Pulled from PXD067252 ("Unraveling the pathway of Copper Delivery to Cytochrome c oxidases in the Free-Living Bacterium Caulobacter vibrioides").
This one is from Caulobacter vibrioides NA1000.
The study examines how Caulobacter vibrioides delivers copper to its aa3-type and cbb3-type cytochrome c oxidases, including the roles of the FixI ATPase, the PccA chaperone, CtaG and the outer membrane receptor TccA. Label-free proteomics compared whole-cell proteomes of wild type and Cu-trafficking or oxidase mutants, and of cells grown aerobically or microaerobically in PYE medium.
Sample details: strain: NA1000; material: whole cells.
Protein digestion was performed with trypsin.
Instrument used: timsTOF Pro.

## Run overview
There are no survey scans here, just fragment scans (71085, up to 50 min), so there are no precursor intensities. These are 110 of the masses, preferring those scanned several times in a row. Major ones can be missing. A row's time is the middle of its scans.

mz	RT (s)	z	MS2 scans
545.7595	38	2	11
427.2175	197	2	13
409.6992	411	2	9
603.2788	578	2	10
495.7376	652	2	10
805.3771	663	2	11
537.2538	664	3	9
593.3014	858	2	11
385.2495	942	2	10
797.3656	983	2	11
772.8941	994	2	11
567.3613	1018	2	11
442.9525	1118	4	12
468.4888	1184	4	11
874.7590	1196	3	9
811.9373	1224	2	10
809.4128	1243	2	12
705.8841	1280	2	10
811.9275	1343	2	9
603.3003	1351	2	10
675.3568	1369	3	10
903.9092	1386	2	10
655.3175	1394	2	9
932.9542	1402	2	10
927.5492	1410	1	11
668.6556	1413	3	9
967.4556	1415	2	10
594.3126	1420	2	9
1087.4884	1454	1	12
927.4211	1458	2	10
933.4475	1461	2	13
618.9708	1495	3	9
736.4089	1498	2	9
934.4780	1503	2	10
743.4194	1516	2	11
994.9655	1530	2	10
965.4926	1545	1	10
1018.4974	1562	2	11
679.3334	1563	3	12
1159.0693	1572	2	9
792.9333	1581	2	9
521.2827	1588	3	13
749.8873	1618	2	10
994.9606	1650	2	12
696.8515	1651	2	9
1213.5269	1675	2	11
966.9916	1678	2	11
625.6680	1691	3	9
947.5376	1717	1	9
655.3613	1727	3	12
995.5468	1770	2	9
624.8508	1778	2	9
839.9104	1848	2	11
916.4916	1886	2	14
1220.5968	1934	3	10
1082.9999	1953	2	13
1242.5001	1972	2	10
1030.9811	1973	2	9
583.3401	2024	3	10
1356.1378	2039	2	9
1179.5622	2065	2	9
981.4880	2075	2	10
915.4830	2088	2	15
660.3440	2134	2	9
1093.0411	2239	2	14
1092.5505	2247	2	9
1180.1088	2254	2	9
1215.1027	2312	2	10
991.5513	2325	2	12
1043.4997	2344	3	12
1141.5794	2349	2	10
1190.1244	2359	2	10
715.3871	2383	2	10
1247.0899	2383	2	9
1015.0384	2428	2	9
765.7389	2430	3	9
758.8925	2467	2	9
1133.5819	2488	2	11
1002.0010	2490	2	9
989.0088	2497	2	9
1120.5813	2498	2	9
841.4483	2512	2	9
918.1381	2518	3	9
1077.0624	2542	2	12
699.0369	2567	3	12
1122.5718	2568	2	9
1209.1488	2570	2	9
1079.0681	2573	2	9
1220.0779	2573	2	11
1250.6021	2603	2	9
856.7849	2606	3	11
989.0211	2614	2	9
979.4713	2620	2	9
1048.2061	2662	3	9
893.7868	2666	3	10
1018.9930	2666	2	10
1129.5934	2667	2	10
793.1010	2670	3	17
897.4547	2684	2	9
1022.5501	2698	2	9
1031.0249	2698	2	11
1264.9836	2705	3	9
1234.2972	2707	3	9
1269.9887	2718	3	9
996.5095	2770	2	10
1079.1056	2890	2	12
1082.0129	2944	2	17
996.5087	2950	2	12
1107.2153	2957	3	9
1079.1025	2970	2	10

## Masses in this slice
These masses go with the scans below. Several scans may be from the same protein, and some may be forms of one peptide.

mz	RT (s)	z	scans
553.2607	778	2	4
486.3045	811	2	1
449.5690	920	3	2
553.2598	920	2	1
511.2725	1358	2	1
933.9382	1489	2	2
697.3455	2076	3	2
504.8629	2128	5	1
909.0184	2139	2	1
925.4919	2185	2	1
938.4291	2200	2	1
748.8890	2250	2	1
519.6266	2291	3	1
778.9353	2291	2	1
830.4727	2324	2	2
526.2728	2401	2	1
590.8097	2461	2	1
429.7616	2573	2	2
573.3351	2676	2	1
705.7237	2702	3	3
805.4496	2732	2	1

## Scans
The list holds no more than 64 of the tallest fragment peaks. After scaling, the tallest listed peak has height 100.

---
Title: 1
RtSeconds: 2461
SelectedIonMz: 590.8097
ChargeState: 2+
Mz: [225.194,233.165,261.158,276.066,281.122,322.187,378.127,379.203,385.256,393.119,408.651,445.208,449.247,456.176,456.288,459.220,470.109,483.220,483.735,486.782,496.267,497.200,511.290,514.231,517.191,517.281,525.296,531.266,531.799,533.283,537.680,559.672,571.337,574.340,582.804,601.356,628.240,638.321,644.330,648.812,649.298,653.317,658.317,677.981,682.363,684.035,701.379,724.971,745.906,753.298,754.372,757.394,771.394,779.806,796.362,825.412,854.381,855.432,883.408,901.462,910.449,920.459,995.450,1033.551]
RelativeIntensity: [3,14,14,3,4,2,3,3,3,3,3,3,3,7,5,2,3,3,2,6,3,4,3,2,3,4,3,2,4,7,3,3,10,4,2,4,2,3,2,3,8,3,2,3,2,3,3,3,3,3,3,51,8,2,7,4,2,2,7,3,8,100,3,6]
Match: FLYGEWLPR, 0.99
Ion assignments:
ion	m/z
a2+	233.165
b2+	261.158
y6++	379.203
y3+	385.256
y8++	517.281
y4+	571.337
y5-H2O+	682.363
y6+	757.394
b6+	796.362
y7+	920.459
y8+	1033.551

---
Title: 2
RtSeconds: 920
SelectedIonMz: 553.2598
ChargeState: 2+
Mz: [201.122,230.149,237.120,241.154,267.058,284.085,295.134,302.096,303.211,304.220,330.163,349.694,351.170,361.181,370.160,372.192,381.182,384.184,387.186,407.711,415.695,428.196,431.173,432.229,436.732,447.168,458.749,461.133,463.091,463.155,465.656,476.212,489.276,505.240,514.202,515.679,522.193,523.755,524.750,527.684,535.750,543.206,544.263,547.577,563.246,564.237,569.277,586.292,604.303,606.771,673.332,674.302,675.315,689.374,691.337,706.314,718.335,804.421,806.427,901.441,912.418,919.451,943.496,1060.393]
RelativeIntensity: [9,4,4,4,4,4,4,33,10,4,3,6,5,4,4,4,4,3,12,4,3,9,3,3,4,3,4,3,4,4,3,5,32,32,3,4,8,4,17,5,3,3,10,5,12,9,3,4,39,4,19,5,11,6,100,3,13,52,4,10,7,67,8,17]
Match: GEDLSDADRK, 0.99
Ion assignments:
ion	m/z
LS internal	201.122
b3-H2O+	284.085
b3+	302.096
y2+	303.211
LSDA internal	387.186
DLSD internal	431.173
y4+	489.276
y9++	524.750
precursor-H2O++	544.263
y5-H2O+	586.292
y5+	604.303
y6-H2O+	673.332
y6-NH3+	674.302
y6+	691.337
y7+	804.421
y8-H2O+	901.441
y8+	919.451

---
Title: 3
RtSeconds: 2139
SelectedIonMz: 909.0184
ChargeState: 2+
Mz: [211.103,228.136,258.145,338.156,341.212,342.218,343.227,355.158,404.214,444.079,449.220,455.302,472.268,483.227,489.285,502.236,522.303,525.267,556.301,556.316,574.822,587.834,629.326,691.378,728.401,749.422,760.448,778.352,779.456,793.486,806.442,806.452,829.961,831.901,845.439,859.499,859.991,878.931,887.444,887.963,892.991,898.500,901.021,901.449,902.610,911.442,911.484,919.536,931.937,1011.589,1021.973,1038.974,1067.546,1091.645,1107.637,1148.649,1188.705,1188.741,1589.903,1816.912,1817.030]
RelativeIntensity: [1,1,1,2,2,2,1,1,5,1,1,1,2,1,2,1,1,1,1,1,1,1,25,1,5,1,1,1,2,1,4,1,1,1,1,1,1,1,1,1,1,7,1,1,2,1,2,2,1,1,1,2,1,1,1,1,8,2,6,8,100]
Match: VQIINTHLGLVPQEQK, 0.99
Ion assignments:
ion	m/z
b2+	228.136
y2-NH3+	258.145
b3+	341.212
y3+	404.214
y10++	574.822
y5+	629.326
y6+	728.401
b7+	806.452
y15++	859.499
y8+	898.500
b8+	919.536
y9+	1011.589
y10+	1148.649
b11+	1188.705
y14+	1589.903
precursor+	1817.030

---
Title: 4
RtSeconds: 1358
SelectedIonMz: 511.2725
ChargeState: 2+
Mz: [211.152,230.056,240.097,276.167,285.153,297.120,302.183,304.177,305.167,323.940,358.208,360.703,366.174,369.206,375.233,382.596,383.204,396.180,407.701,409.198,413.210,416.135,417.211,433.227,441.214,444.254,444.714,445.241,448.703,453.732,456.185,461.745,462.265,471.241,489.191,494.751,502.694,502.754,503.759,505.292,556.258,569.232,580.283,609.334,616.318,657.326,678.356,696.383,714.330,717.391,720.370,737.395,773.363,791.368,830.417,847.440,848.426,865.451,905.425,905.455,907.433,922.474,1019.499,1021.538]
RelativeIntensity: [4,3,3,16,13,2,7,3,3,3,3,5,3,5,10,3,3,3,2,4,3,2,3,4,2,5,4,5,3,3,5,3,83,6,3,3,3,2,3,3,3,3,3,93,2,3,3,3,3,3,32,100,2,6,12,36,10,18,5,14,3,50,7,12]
Match: VGQQFSVTR, 0.99
Ion assignments:
ion	m/z
y2+	276.167
b3+	285.153
y5++	305.167
y3-NH3+	358.208
y6++	369.206
y3+	375.233
b4+	413.210
y7++	433.227
y4-H2O+	444.254
y4-NH3+	445.241
y8++	461.745
y4+	462.265
precursor-NH3++	502.754
y5+	609.334
y6-NH3+	720.370
y6+	737.395
b8-NH3+	830.417
b8+	847.440
y7-NH3+	848.426
y7+	865.451
y8-NH3+	905.455
y8+	922.474
precursor+	1021.538

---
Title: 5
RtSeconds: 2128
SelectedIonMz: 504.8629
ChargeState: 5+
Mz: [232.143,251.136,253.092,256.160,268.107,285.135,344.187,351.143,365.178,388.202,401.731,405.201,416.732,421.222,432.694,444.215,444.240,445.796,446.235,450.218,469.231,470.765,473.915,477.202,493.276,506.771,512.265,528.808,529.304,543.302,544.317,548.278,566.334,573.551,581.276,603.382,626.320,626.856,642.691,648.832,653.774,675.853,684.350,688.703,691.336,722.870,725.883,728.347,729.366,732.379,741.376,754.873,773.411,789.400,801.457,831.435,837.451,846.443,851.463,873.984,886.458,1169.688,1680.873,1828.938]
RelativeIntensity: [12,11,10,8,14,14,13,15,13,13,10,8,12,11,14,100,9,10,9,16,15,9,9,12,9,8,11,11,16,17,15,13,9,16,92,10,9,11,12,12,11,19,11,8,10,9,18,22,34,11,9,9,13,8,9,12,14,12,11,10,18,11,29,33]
Match: TELDHPQHRPNVGVVLFHPDGR, 0.90
Ion assignments:
ion	m/z
y2+	232.143
b3+	344.187
y7++	421.222
y4+	444.215
y8++	470.765
PNVGVV internal	566.334
y5+	581.276
y6+	728.347
b13-H2O++	732.379
b13++	741.376
y14-NH3++	773.411
b15-H2O++	831.435

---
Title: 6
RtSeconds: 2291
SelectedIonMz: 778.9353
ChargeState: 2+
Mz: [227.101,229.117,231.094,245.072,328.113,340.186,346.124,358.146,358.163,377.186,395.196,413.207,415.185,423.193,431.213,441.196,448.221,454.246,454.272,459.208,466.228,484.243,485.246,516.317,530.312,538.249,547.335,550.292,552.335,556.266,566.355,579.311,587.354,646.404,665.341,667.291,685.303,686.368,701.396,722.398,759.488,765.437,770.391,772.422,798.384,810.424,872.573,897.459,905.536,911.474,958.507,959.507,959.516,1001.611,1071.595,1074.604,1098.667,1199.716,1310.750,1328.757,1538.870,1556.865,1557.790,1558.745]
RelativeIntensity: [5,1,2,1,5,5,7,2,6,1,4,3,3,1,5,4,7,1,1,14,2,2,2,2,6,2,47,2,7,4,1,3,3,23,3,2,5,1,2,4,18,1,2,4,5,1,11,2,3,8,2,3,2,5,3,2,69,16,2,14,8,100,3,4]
Match: LDETPELIVPFKR, 0.99
Ion assignments:
ion	m/z
b2+	229.117
DET-H2O internal	328.113
PEL internal	340.186
DET internal	346.124
b3+	358.163
a4+	431.213
b4-H2O+	441.196
b4+	459.208
y4-NH3+	530.312
b5-H2O+	538.249
y4+	547.335
b5+	556.266
y5+	646.404
b6-H2O+	667.291
b6+	685.303
y12++	722.398
y6+	759.488
a7+	770.391
b7+	798.384
y7+	872.573
b8+	911.474
y8+	1001.611
y9+	1098.667
y10+	1199.716
y11-H2O+	1310.750
y11+	1328.757
precursor+	1556.865
Apparently also in the isolation window: EPVSAIWANAQAVAK [z=2] - b2+ 227.101, b5+ 484.243, y5+ 516.317, y6+ 587.354, y7+ 701.396, y9+ 958.507, y10+ 1071.595

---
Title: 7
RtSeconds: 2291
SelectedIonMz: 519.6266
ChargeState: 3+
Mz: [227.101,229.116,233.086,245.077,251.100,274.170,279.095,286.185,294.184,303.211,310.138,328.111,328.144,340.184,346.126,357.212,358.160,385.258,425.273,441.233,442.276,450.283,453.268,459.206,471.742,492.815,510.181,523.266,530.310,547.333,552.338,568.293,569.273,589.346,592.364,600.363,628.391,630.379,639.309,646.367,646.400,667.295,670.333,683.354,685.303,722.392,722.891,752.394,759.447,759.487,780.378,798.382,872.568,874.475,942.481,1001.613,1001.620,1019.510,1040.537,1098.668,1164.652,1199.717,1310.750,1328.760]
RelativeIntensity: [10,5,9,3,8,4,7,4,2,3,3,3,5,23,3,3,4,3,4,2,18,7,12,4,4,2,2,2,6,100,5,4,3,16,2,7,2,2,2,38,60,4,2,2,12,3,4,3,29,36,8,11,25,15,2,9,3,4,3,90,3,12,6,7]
The same neutral mass as scan 6, in a different charge state and at about the same time. The peaks in common include that scan's y5+, y6+, y7+, y8+, y9+, y10+, y11+ and y12++.
Match: LDETPELIVPFKR, 0.99
Ion assignments:
ion	m/z
PE internal	227.101
b2+	229.116
DE internal	245.077
y4++	274.170
y2-NH3+	286.185
y2+	303.211
DET-H2O internal	328.111
PEL internal	340.184
DET internal	346.126
b3+	358.160
TPEL internal	441.233
y3+	450.283
PELI internal	453.268
b4+	459.206
y4-NH3+	530.310
y4+	547.333
PELIV internal	552.338
y10++	600.363
y5+	646.400
b6-H2O+	667.295
b6+	685.303
y12++	722.392
y12++ isotope	722.891
y6+	759.487
b7-H2O+	780.378
b7+	798.382
y7+	872.568
y8+	1001.613
y9+	1098.668
y10+	1199.717
y11-H2O+	1310.750
y11+	1328.760
Apparently also in the isolation window: YDLGFGPIR [z=2] - b2+ 279.095, y3+ 385.258, y4+ 442.276, y5+ 589.346, y6+ 646.367, y7+ 759.447, y8+ 874.475

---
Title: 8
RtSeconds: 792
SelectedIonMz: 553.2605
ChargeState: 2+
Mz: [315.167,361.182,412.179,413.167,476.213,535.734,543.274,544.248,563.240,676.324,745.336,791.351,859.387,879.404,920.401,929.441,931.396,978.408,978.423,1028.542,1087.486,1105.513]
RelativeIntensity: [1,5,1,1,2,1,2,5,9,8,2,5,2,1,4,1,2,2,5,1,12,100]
Match: KGEDLSDADR, 0.99
Ion assignments:
ion	m/z
b3+	315.167
y3+	361.182
b4-H2O+	412.179
b4-NH3+	413.167
y4+	476.213
b5+	543.274
precursor-H2O++	544.248
y5+	563.240
y6+	676.324
b7+	745.336
y7+	791.351
y8+	920.401
b9+	931.396
precursor+	1105.513

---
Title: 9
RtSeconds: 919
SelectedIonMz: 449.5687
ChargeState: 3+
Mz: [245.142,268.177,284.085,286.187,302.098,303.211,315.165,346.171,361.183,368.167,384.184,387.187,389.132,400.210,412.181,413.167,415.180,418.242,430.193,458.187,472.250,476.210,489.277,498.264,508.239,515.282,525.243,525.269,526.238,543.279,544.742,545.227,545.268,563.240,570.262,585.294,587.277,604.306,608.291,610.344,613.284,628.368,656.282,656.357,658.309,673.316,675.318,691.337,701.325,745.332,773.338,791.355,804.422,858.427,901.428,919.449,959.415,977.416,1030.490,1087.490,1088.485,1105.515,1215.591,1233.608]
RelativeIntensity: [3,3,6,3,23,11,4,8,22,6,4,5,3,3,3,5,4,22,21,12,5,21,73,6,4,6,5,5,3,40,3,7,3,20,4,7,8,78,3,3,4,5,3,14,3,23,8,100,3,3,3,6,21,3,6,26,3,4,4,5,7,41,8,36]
Against scan 2, the neutral mass is about 241.18 Da heavier. Recurring here: that scan's y2+, y4+, y5+, y6+, y7+ and y8+. Moved by the same mass: scan 2's b3+ to 543.279 (b5+ here).
Match: LKGEDLSDADRK, 0.99
Ion assignments:
ion	m/z
y4++	245.142
y2-NH3+	286.187
GED internal	302.098
y2+	303.211
KGE internal	315.165
y6++	346.171
LSDA internal	387.187
SDAD internal	389.132
GEDL internal	415.180
y3+	418.242
KGED internal	430.193
y4-NH3+	472.250
y4+	489.277
a5+	515.282
b5-H2O+	525.269
b5+	543.279
y10-NH3++	544.742
y5-NH3+	587.277
y5+	604.306
a6+	628.368
b6+	656.357
y6+	691.337
y7+	804.422
b8+	858.427
y8-H2O+	901.428
y8+	919.449
y9-H2O+	1030.490
y10-H2O+	1087.490
y10-NH3+	1088.485
y10+	1105.515
y11-H2O+	1215.591
y11+	1233.608

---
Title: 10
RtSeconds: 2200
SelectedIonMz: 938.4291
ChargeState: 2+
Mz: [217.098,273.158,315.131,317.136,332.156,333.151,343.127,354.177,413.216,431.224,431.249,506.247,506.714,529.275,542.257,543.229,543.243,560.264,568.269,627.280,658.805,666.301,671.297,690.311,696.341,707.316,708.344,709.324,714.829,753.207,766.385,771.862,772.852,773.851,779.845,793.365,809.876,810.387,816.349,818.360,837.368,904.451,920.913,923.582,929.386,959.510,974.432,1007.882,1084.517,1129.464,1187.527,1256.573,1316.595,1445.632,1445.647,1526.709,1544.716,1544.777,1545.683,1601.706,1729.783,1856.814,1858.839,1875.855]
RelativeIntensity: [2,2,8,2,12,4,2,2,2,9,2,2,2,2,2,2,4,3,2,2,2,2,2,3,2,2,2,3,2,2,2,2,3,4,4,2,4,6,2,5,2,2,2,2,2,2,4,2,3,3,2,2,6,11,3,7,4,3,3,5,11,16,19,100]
Match: FGIGMNTDHTLEEVGQQ, 0.99
Ion assignments:
ion	m/z
y3-NH3+	315.131
y3+	332.156
y4-H2O+	413.216
y4+	431.224
b5+	506.247
y5-H2O+	542.257
y5-NH3+	543.243
y5+	560.264
b12++	658.805
y6-H2O+	671.297
b14++	772.852
y14++	779.845
b8-H2O+	818.360
y11+	1256.573
b12+	1316.595
b13+	1445.632
b14-H2O+	1526.709
b14+	1544.716
b15+	1601.706
b16+	1729.783
precursor+	1875.855

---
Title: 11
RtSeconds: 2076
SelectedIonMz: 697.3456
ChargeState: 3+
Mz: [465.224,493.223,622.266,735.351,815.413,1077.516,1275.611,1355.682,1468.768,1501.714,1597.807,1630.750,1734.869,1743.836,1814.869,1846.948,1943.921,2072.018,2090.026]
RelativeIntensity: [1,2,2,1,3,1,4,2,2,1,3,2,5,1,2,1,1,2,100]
Match: [Gln->pyro-Glu]-QMLHEIGREPTPEELAEK, 0.99
Ion assignments:
ion	m/z
b4+	493.223
b5+	622.266
b6+	735.351
y7+	815.413
b9+	1077.516
b11+	1275.611
y12+	1355.682
y13+	1468.768
b13+	1501.714
y14+	1597.807
b14+	1630.750
y15+	1734.869
b15+	1743.836
b16+	1814.869
b17+	1943.921
precursor+	2090.026

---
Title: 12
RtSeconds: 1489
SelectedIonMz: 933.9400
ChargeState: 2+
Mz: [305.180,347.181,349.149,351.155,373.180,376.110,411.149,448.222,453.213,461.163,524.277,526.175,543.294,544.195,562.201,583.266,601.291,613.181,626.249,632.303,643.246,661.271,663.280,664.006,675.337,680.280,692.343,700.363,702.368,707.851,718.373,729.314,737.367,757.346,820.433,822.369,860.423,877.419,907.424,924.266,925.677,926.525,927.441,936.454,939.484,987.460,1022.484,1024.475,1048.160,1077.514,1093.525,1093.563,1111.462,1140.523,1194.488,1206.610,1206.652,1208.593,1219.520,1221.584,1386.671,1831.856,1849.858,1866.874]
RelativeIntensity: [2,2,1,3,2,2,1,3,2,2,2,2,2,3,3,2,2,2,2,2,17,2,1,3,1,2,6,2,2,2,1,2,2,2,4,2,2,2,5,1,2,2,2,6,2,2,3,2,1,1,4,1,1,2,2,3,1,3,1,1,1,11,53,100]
Match: DEN[Deamidated]TTVIASDKPAAYDR, 0.70
Ion assignments:
ion	m/z
y3+	453.213
b5-H2O+	544.195
b5+	562.201
b6-H2O+	643.246
b6+	661.271
y6+	692.343
b14++	707.851
y7+	820.433
y9+	1022.484
y10+	1093.525
y11+	1206.610
precursor+	1866.874

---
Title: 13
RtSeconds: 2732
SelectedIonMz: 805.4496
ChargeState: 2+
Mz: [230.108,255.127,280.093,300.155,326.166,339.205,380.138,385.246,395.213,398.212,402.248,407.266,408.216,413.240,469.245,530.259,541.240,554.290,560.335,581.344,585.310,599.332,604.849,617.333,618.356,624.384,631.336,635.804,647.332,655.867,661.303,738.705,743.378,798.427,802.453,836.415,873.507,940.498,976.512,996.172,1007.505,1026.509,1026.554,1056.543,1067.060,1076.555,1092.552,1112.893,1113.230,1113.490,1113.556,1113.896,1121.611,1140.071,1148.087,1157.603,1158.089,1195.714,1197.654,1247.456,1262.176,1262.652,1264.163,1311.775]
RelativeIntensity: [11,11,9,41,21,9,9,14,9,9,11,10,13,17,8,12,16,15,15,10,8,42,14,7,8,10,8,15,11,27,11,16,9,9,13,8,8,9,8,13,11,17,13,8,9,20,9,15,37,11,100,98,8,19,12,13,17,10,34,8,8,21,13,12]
Match: N[Deamidated]AILPIDAAIQSNLR, 0.45
Ion assignments:
ion	m/z
b3+	300.155
a4+	385.246
y3+	402.248
b4+	413.240
y11++	599.332
y5+	617.333
y12++	655.867
b11+	1121.611
y11+	1197.654

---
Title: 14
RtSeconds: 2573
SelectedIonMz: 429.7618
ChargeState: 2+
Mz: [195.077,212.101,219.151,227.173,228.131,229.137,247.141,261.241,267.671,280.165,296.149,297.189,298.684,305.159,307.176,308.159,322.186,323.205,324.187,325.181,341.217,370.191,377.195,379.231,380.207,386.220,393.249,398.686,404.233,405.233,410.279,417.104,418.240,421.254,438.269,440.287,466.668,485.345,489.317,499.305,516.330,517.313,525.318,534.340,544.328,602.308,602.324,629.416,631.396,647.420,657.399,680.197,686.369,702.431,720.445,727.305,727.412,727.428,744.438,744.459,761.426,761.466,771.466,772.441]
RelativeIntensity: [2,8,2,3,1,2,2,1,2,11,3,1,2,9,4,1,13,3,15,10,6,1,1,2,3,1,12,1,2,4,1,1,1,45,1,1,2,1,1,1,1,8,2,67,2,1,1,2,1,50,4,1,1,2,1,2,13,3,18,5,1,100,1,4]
Match: VGAPLFVR, 0.65; else VGAPLVFR, 0.10
The order of two neighbouring residues is in doubt.
Ion assignments (best match):
ion	m/z
b3+	228.131
y4++	267.671
a4+	297.189
b4-H2O+	307.176
b4+	325.181
y3-NH3+	404.233
y3+	421.254
b5+	438.269
y4-H2O+	516.330
y4-NH3+	517.313
y4+	534.340
y5+	631.396
y6+	702.431

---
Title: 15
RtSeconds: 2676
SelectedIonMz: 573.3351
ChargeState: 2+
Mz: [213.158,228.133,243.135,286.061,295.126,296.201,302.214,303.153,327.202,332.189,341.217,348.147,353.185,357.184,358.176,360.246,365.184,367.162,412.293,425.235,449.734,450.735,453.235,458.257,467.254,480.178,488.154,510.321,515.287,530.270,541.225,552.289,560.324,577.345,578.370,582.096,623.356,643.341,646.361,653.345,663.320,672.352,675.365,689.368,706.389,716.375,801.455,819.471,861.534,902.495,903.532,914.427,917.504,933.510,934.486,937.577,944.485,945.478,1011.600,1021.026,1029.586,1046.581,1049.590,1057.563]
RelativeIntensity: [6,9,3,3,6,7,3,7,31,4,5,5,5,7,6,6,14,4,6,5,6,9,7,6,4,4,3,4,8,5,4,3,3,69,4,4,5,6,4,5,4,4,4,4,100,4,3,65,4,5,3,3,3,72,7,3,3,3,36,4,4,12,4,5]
Match: VLNLEAFLAR, 0.99
Ion assignments:
ion	m/z
b2+	213.158
LN internal	228.133
LE internal	243.135
b3+	327.202
LNL internal	341.217
y8-H2O++	458.257
y8++	467.254
y9-NH3++	515.287
y5-NH3+	560.324
y5+	577.345
y6-NH3+	689.368
y6+	706.389
y7-H2O+	801.455
y7+	819.471
y8+	933.510
y9-NH3+	1029.586
y9+	1046.581

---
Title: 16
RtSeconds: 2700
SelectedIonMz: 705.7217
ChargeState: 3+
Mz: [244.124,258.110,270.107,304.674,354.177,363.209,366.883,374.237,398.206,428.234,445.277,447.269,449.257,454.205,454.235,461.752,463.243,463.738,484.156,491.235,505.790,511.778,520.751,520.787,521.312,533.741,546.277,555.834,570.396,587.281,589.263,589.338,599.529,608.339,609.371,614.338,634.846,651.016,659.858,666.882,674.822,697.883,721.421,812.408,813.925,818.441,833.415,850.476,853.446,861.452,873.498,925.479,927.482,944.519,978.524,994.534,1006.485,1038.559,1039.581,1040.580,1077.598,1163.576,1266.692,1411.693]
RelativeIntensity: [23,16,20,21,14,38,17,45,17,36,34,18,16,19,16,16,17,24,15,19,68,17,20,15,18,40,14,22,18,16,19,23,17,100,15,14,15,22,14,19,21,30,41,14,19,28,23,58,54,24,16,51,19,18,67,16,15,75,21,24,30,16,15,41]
Match: LNNNRIEALVEQLYAINK, 0.99
Ion assignments:
ion	m/z
y5++	304.674
b6++	363.209
y3+	374.237
y4+	445.277
b8-H2O++	454.235
b8++	463.243
y5+	608.339
b12++	697.883
y6+	721.421
b8+	925.479
y16++	944.519
y8+	978.524
b9+	1038.559
y9+	1077.598
b11+	1266.692

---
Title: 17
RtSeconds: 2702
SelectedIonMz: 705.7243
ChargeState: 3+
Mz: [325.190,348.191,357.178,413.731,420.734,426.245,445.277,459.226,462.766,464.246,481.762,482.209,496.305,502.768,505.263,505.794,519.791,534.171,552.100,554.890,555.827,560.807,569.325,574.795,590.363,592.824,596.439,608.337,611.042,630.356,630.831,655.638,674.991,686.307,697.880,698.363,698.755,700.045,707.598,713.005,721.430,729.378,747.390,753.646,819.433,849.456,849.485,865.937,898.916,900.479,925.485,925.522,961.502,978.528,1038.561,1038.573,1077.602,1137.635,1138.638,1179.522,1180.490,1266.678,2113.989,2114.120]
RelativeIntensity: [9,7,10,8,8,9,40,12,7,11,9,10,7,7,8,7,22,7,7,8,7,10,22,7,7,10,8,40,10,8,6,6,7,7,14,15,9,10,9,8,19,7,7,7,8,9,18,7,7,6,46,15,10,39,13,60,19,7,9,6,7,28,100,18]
The same precursor as scan 16 and at about the same time. Shared peaks include scan 16's b9+, b11+, b12++, y4+, y5+, y6+, y8+ and y9+.
Match: LNNNRIEALVEQLYAINK, 0.90
Ion assignments:
ion	m/z
LYA internal	348.191
VEQ internal	357.178
y4+	445.277
b9++	519.791
b10-NH3++	560.807
b10++	569.325
y5+	608.337
b12++	697.880
precursor-NH3+++	700.045
y6+	721.430
y7+	849.485
b8+	925.485
y8-NH3+	961.502
y8+	978.528
b9+	1038.573
y9+	1077.602
b10+	1137.635
b10+ isotope	1138.638
b11+	1266.678

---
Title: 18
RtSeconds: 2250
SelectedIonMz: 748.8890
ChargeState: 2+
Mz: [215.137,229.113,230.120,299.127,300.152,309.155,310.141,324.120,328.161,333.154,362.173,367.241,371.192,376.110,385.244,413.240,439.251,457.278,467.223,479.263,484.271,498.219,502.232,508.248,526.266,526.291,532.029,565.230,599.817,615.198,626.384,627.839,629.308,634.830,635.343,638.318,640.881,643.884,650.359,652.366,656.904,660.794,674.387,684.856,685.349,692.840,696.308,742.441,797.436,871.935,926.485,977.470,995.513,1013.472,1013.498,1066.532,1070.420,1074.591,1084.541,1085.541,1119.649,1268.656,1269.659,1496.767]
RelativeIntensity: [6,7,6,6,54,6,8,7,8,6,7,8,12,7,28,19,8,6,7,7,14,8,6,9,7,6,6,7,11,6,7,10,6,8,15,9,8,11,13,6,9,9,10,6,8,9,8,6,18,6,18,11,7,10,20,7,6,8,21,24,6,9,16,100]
Match: LDAIASEFEAFRK, 0.99
Ion assignments:
ion	m/z
b2+	229.113
b3+	300.152
DAIA internal	371.192
a4+	385.244
b4+	413.240
b5+	484.271
y11++	634.830
y5+	650.359
y6+	797.436
y7+	926.485
y8-H2O+	995.513
y8+	1013.498
y9-H2O+	1066.532
y9+	1084.541
y9+ isotope	1085.541
y11+	1268.656
precursor+	1496.767

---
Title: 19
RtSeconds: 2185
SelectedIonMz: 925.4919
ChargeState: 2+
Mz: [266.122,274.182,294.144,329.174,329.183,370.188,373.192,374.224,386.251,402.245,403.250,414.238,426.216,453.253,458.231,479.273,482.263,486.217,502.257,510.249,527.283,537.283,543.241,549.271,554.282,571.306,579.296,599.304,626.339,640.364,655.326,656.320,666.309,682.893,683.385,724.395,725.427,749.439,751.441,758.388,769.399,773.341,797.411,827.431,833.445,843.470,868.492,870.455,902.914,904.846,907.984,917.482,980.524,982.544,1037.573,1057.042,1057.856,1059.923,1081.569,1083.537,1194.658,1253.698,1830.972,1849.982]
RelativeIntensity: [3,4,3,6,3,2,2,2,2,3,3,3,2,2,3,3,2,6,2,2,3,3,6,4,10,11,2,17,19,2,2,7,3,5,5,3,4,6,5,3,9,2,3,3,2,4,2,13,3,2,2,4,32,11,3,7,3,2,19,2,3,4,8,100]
Match: DAGLELGLTPSAVSHQVR, 0.90
Ion assignments:
ion	m/z
y2+	274.182
y3+	402.245
y9-NH3++	482.263
b5+	486.217
a6+	571.306
b6+	599.304
y5+	626.339
b7+	656.320
y13++	682.893
b8+	769.399
b9+	870.455
y9+	980.524
y10+	1081.569
y11+	1194.658
precursor+	1849.982

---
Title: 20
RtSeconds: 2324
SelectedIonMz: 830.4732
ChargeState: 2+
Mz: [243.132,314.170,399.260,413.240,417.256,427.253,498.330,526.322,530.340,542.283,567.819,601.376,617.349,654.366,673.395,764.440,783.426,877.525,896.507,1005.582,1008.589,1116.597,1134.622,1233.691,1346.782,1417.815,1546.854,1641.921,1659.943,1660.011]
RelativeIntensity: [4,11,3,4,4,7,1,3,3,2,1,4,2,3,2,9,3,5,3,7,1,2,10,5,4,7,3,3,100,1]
Match: IEALVEQLYAINKR, 0.99
Ion assignments:
ion	m/z
b2+	243.132
b3+	314.170
a4+	399.260
EALV internal	413.240
y3+	417.256
b4+	427.253
a5+	498.330
b5+	526.322
y4+	530.340
y9++	567.819
y5+	601.376
y10++	617.349
y6+	764.440
b7+	783.426
y7+	877.525
b8+	896.507
y8+	1005.582
y9+	1134.622
y10+	1233.691
y11+	1346.782
y12+	1417.815
y13+	1546.854
precursor+	1659.943

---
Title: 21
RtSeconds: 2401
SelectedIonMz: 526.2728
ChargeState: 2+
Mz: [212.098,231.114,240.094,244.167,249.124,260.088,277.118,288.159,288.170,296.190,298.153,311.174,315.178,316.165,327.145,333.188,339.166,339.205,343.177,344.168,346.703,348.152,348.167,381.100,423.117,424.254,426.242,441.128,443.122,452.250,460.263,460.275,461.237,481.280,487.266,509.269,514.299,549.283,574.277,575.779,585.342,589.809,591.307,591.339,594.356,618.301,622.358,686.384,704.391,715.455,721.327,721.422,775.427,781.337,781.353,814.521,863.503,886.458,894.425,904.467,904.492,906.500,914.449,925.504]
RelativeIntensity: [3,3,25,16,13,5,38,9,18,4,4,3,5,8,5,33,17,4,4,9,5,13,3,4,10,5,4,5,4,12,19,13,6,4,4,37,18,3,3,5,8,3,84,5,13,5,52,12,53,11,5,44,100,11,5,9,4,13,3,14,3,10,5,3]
Match: FEAIMVWR, 0.99
Ion assignments:
ion	m/z
MV internal	231.114
a2+	249.124
b2+	277.118
y2-NH3+	344.168
b3+	348.152
y3+	460.263
b4+	461.237
b5-H2O+	574.277
y4+	591.307
y5+	704.391
y6+	775.427
y7-H2O+	886.458
y7+	904.467

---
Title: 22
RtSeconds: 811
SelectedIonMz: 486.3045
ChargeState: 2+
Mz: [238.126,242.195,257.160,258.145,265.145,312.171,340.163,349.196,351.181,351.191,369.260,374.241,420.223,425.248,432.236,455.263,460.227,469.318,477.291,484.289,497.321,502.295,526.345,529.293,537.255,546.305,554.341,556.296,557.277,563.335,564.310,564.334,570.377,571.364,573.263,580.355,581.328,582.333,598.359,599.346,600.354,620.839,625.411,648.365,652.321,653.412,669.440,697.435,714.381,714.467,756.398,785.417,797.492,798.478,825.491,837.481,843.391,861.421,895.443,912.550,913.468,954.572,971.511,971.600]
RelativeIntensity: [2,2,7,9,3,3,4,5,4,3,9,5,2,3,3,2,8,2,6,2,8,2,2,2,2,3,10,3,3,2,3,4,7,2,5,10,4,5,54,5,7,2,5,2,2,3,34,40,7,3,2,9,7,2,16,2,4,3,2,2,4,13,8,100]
Match: RIVQTVQK, 0.99
Ion assignments:
ion	m/z
a2+	242.195
y2-H2O+	257.160
y2-NH3+	258.145
b3+	369.260
y3+	374.241
precursor-H2O++	477.291
b4+	497.321
b5-H2O+	580.355
b5+	598.359
a6+	669.440
b6+	697.435
y7-H2O+	797.492
y7-NH3+	798.478
b7+	825.491
precursor+	971.600

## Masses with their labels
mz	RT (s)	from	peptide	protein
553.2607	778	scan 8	KGEDLSDADR	rpoD
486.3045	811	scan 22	RIVQTVQK	rpoD
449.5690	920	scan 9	LKGEDLSDADRK	rpoD
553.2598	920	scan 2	GEDLSDADRK	rpoD
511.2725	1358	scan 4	VGQQFSVTR	rpoD
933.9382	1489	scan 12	DEN[Deamidated]TTVIASDKPAAYDR (uncertain)	rpoD, if the peptide is right
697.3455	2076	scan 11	[Gln->pyro-Glu]-QMLHEIGREPTPEELAEK	rpoD
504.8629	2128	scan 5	TELDHPQHRPNVGVVLFHPDGR	rppH
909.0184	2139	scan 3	VQIINTHLGLVPQEQK	Endonuclease/exonuclease/phosphatase family protein (A0A0H3C408)
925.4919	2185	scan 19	DAGLELGLTPSAVSHQVR	PBP2-family ligand-binding transcriptional regulator (A0A0H3CB49)
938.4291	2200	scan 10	FGIGMNTDHTLEEVGQQ	rpoD
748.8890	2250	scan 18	LDAIASEFEAFRK	rpoD
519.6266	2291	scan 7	LDETPELIVPFKR	rppH
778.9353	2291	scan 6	LDETPELIVPFKR	rppH
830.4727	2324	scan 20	IEALVEQLYAINKR	rpoD
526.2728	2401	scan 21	FEAIMVWR	rpoD
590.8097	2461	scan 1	FLYGEWLPR	AraC-family transcriptional regulator (A0A0H3CCK2)
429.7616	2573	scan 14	VGAPLFVR (uncertain)	PBP2-family ligand-binding transcriptional regulator (A0A0H3CB49), if the peptide is right
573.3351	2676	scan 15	VLNLEAFLAR	DUF1287 domain-containing protein (A0A0H3C837)
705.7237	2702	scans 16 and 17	LNNNRIEALVEQLYAINK	rpoD
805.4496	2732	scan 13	N[Deamidated]AILPIDAAIQSNLR (only a guess)	rpoD, if the peptide is right

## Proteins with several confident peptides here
- Scans 2, 4, 8, 9, 10, 11, 16, 17, 18, 20, 21 and 22: 11 peptides of RNA polymerase sigma factor RpoD (rpoD, P52324). These scans cover residues 158-165, 250-262, 272-283, 301-319, 399-406, 508-525 and 602-623 of its 652 residues. Scans 12 and 13 may belong here too.
- Scans 5, 6 and 7: 2 peptides of RNA pyrophosphohydrolase (rppH, B8H5H3). These scans cover residues 2-23 and 133-145 of its 172 residues.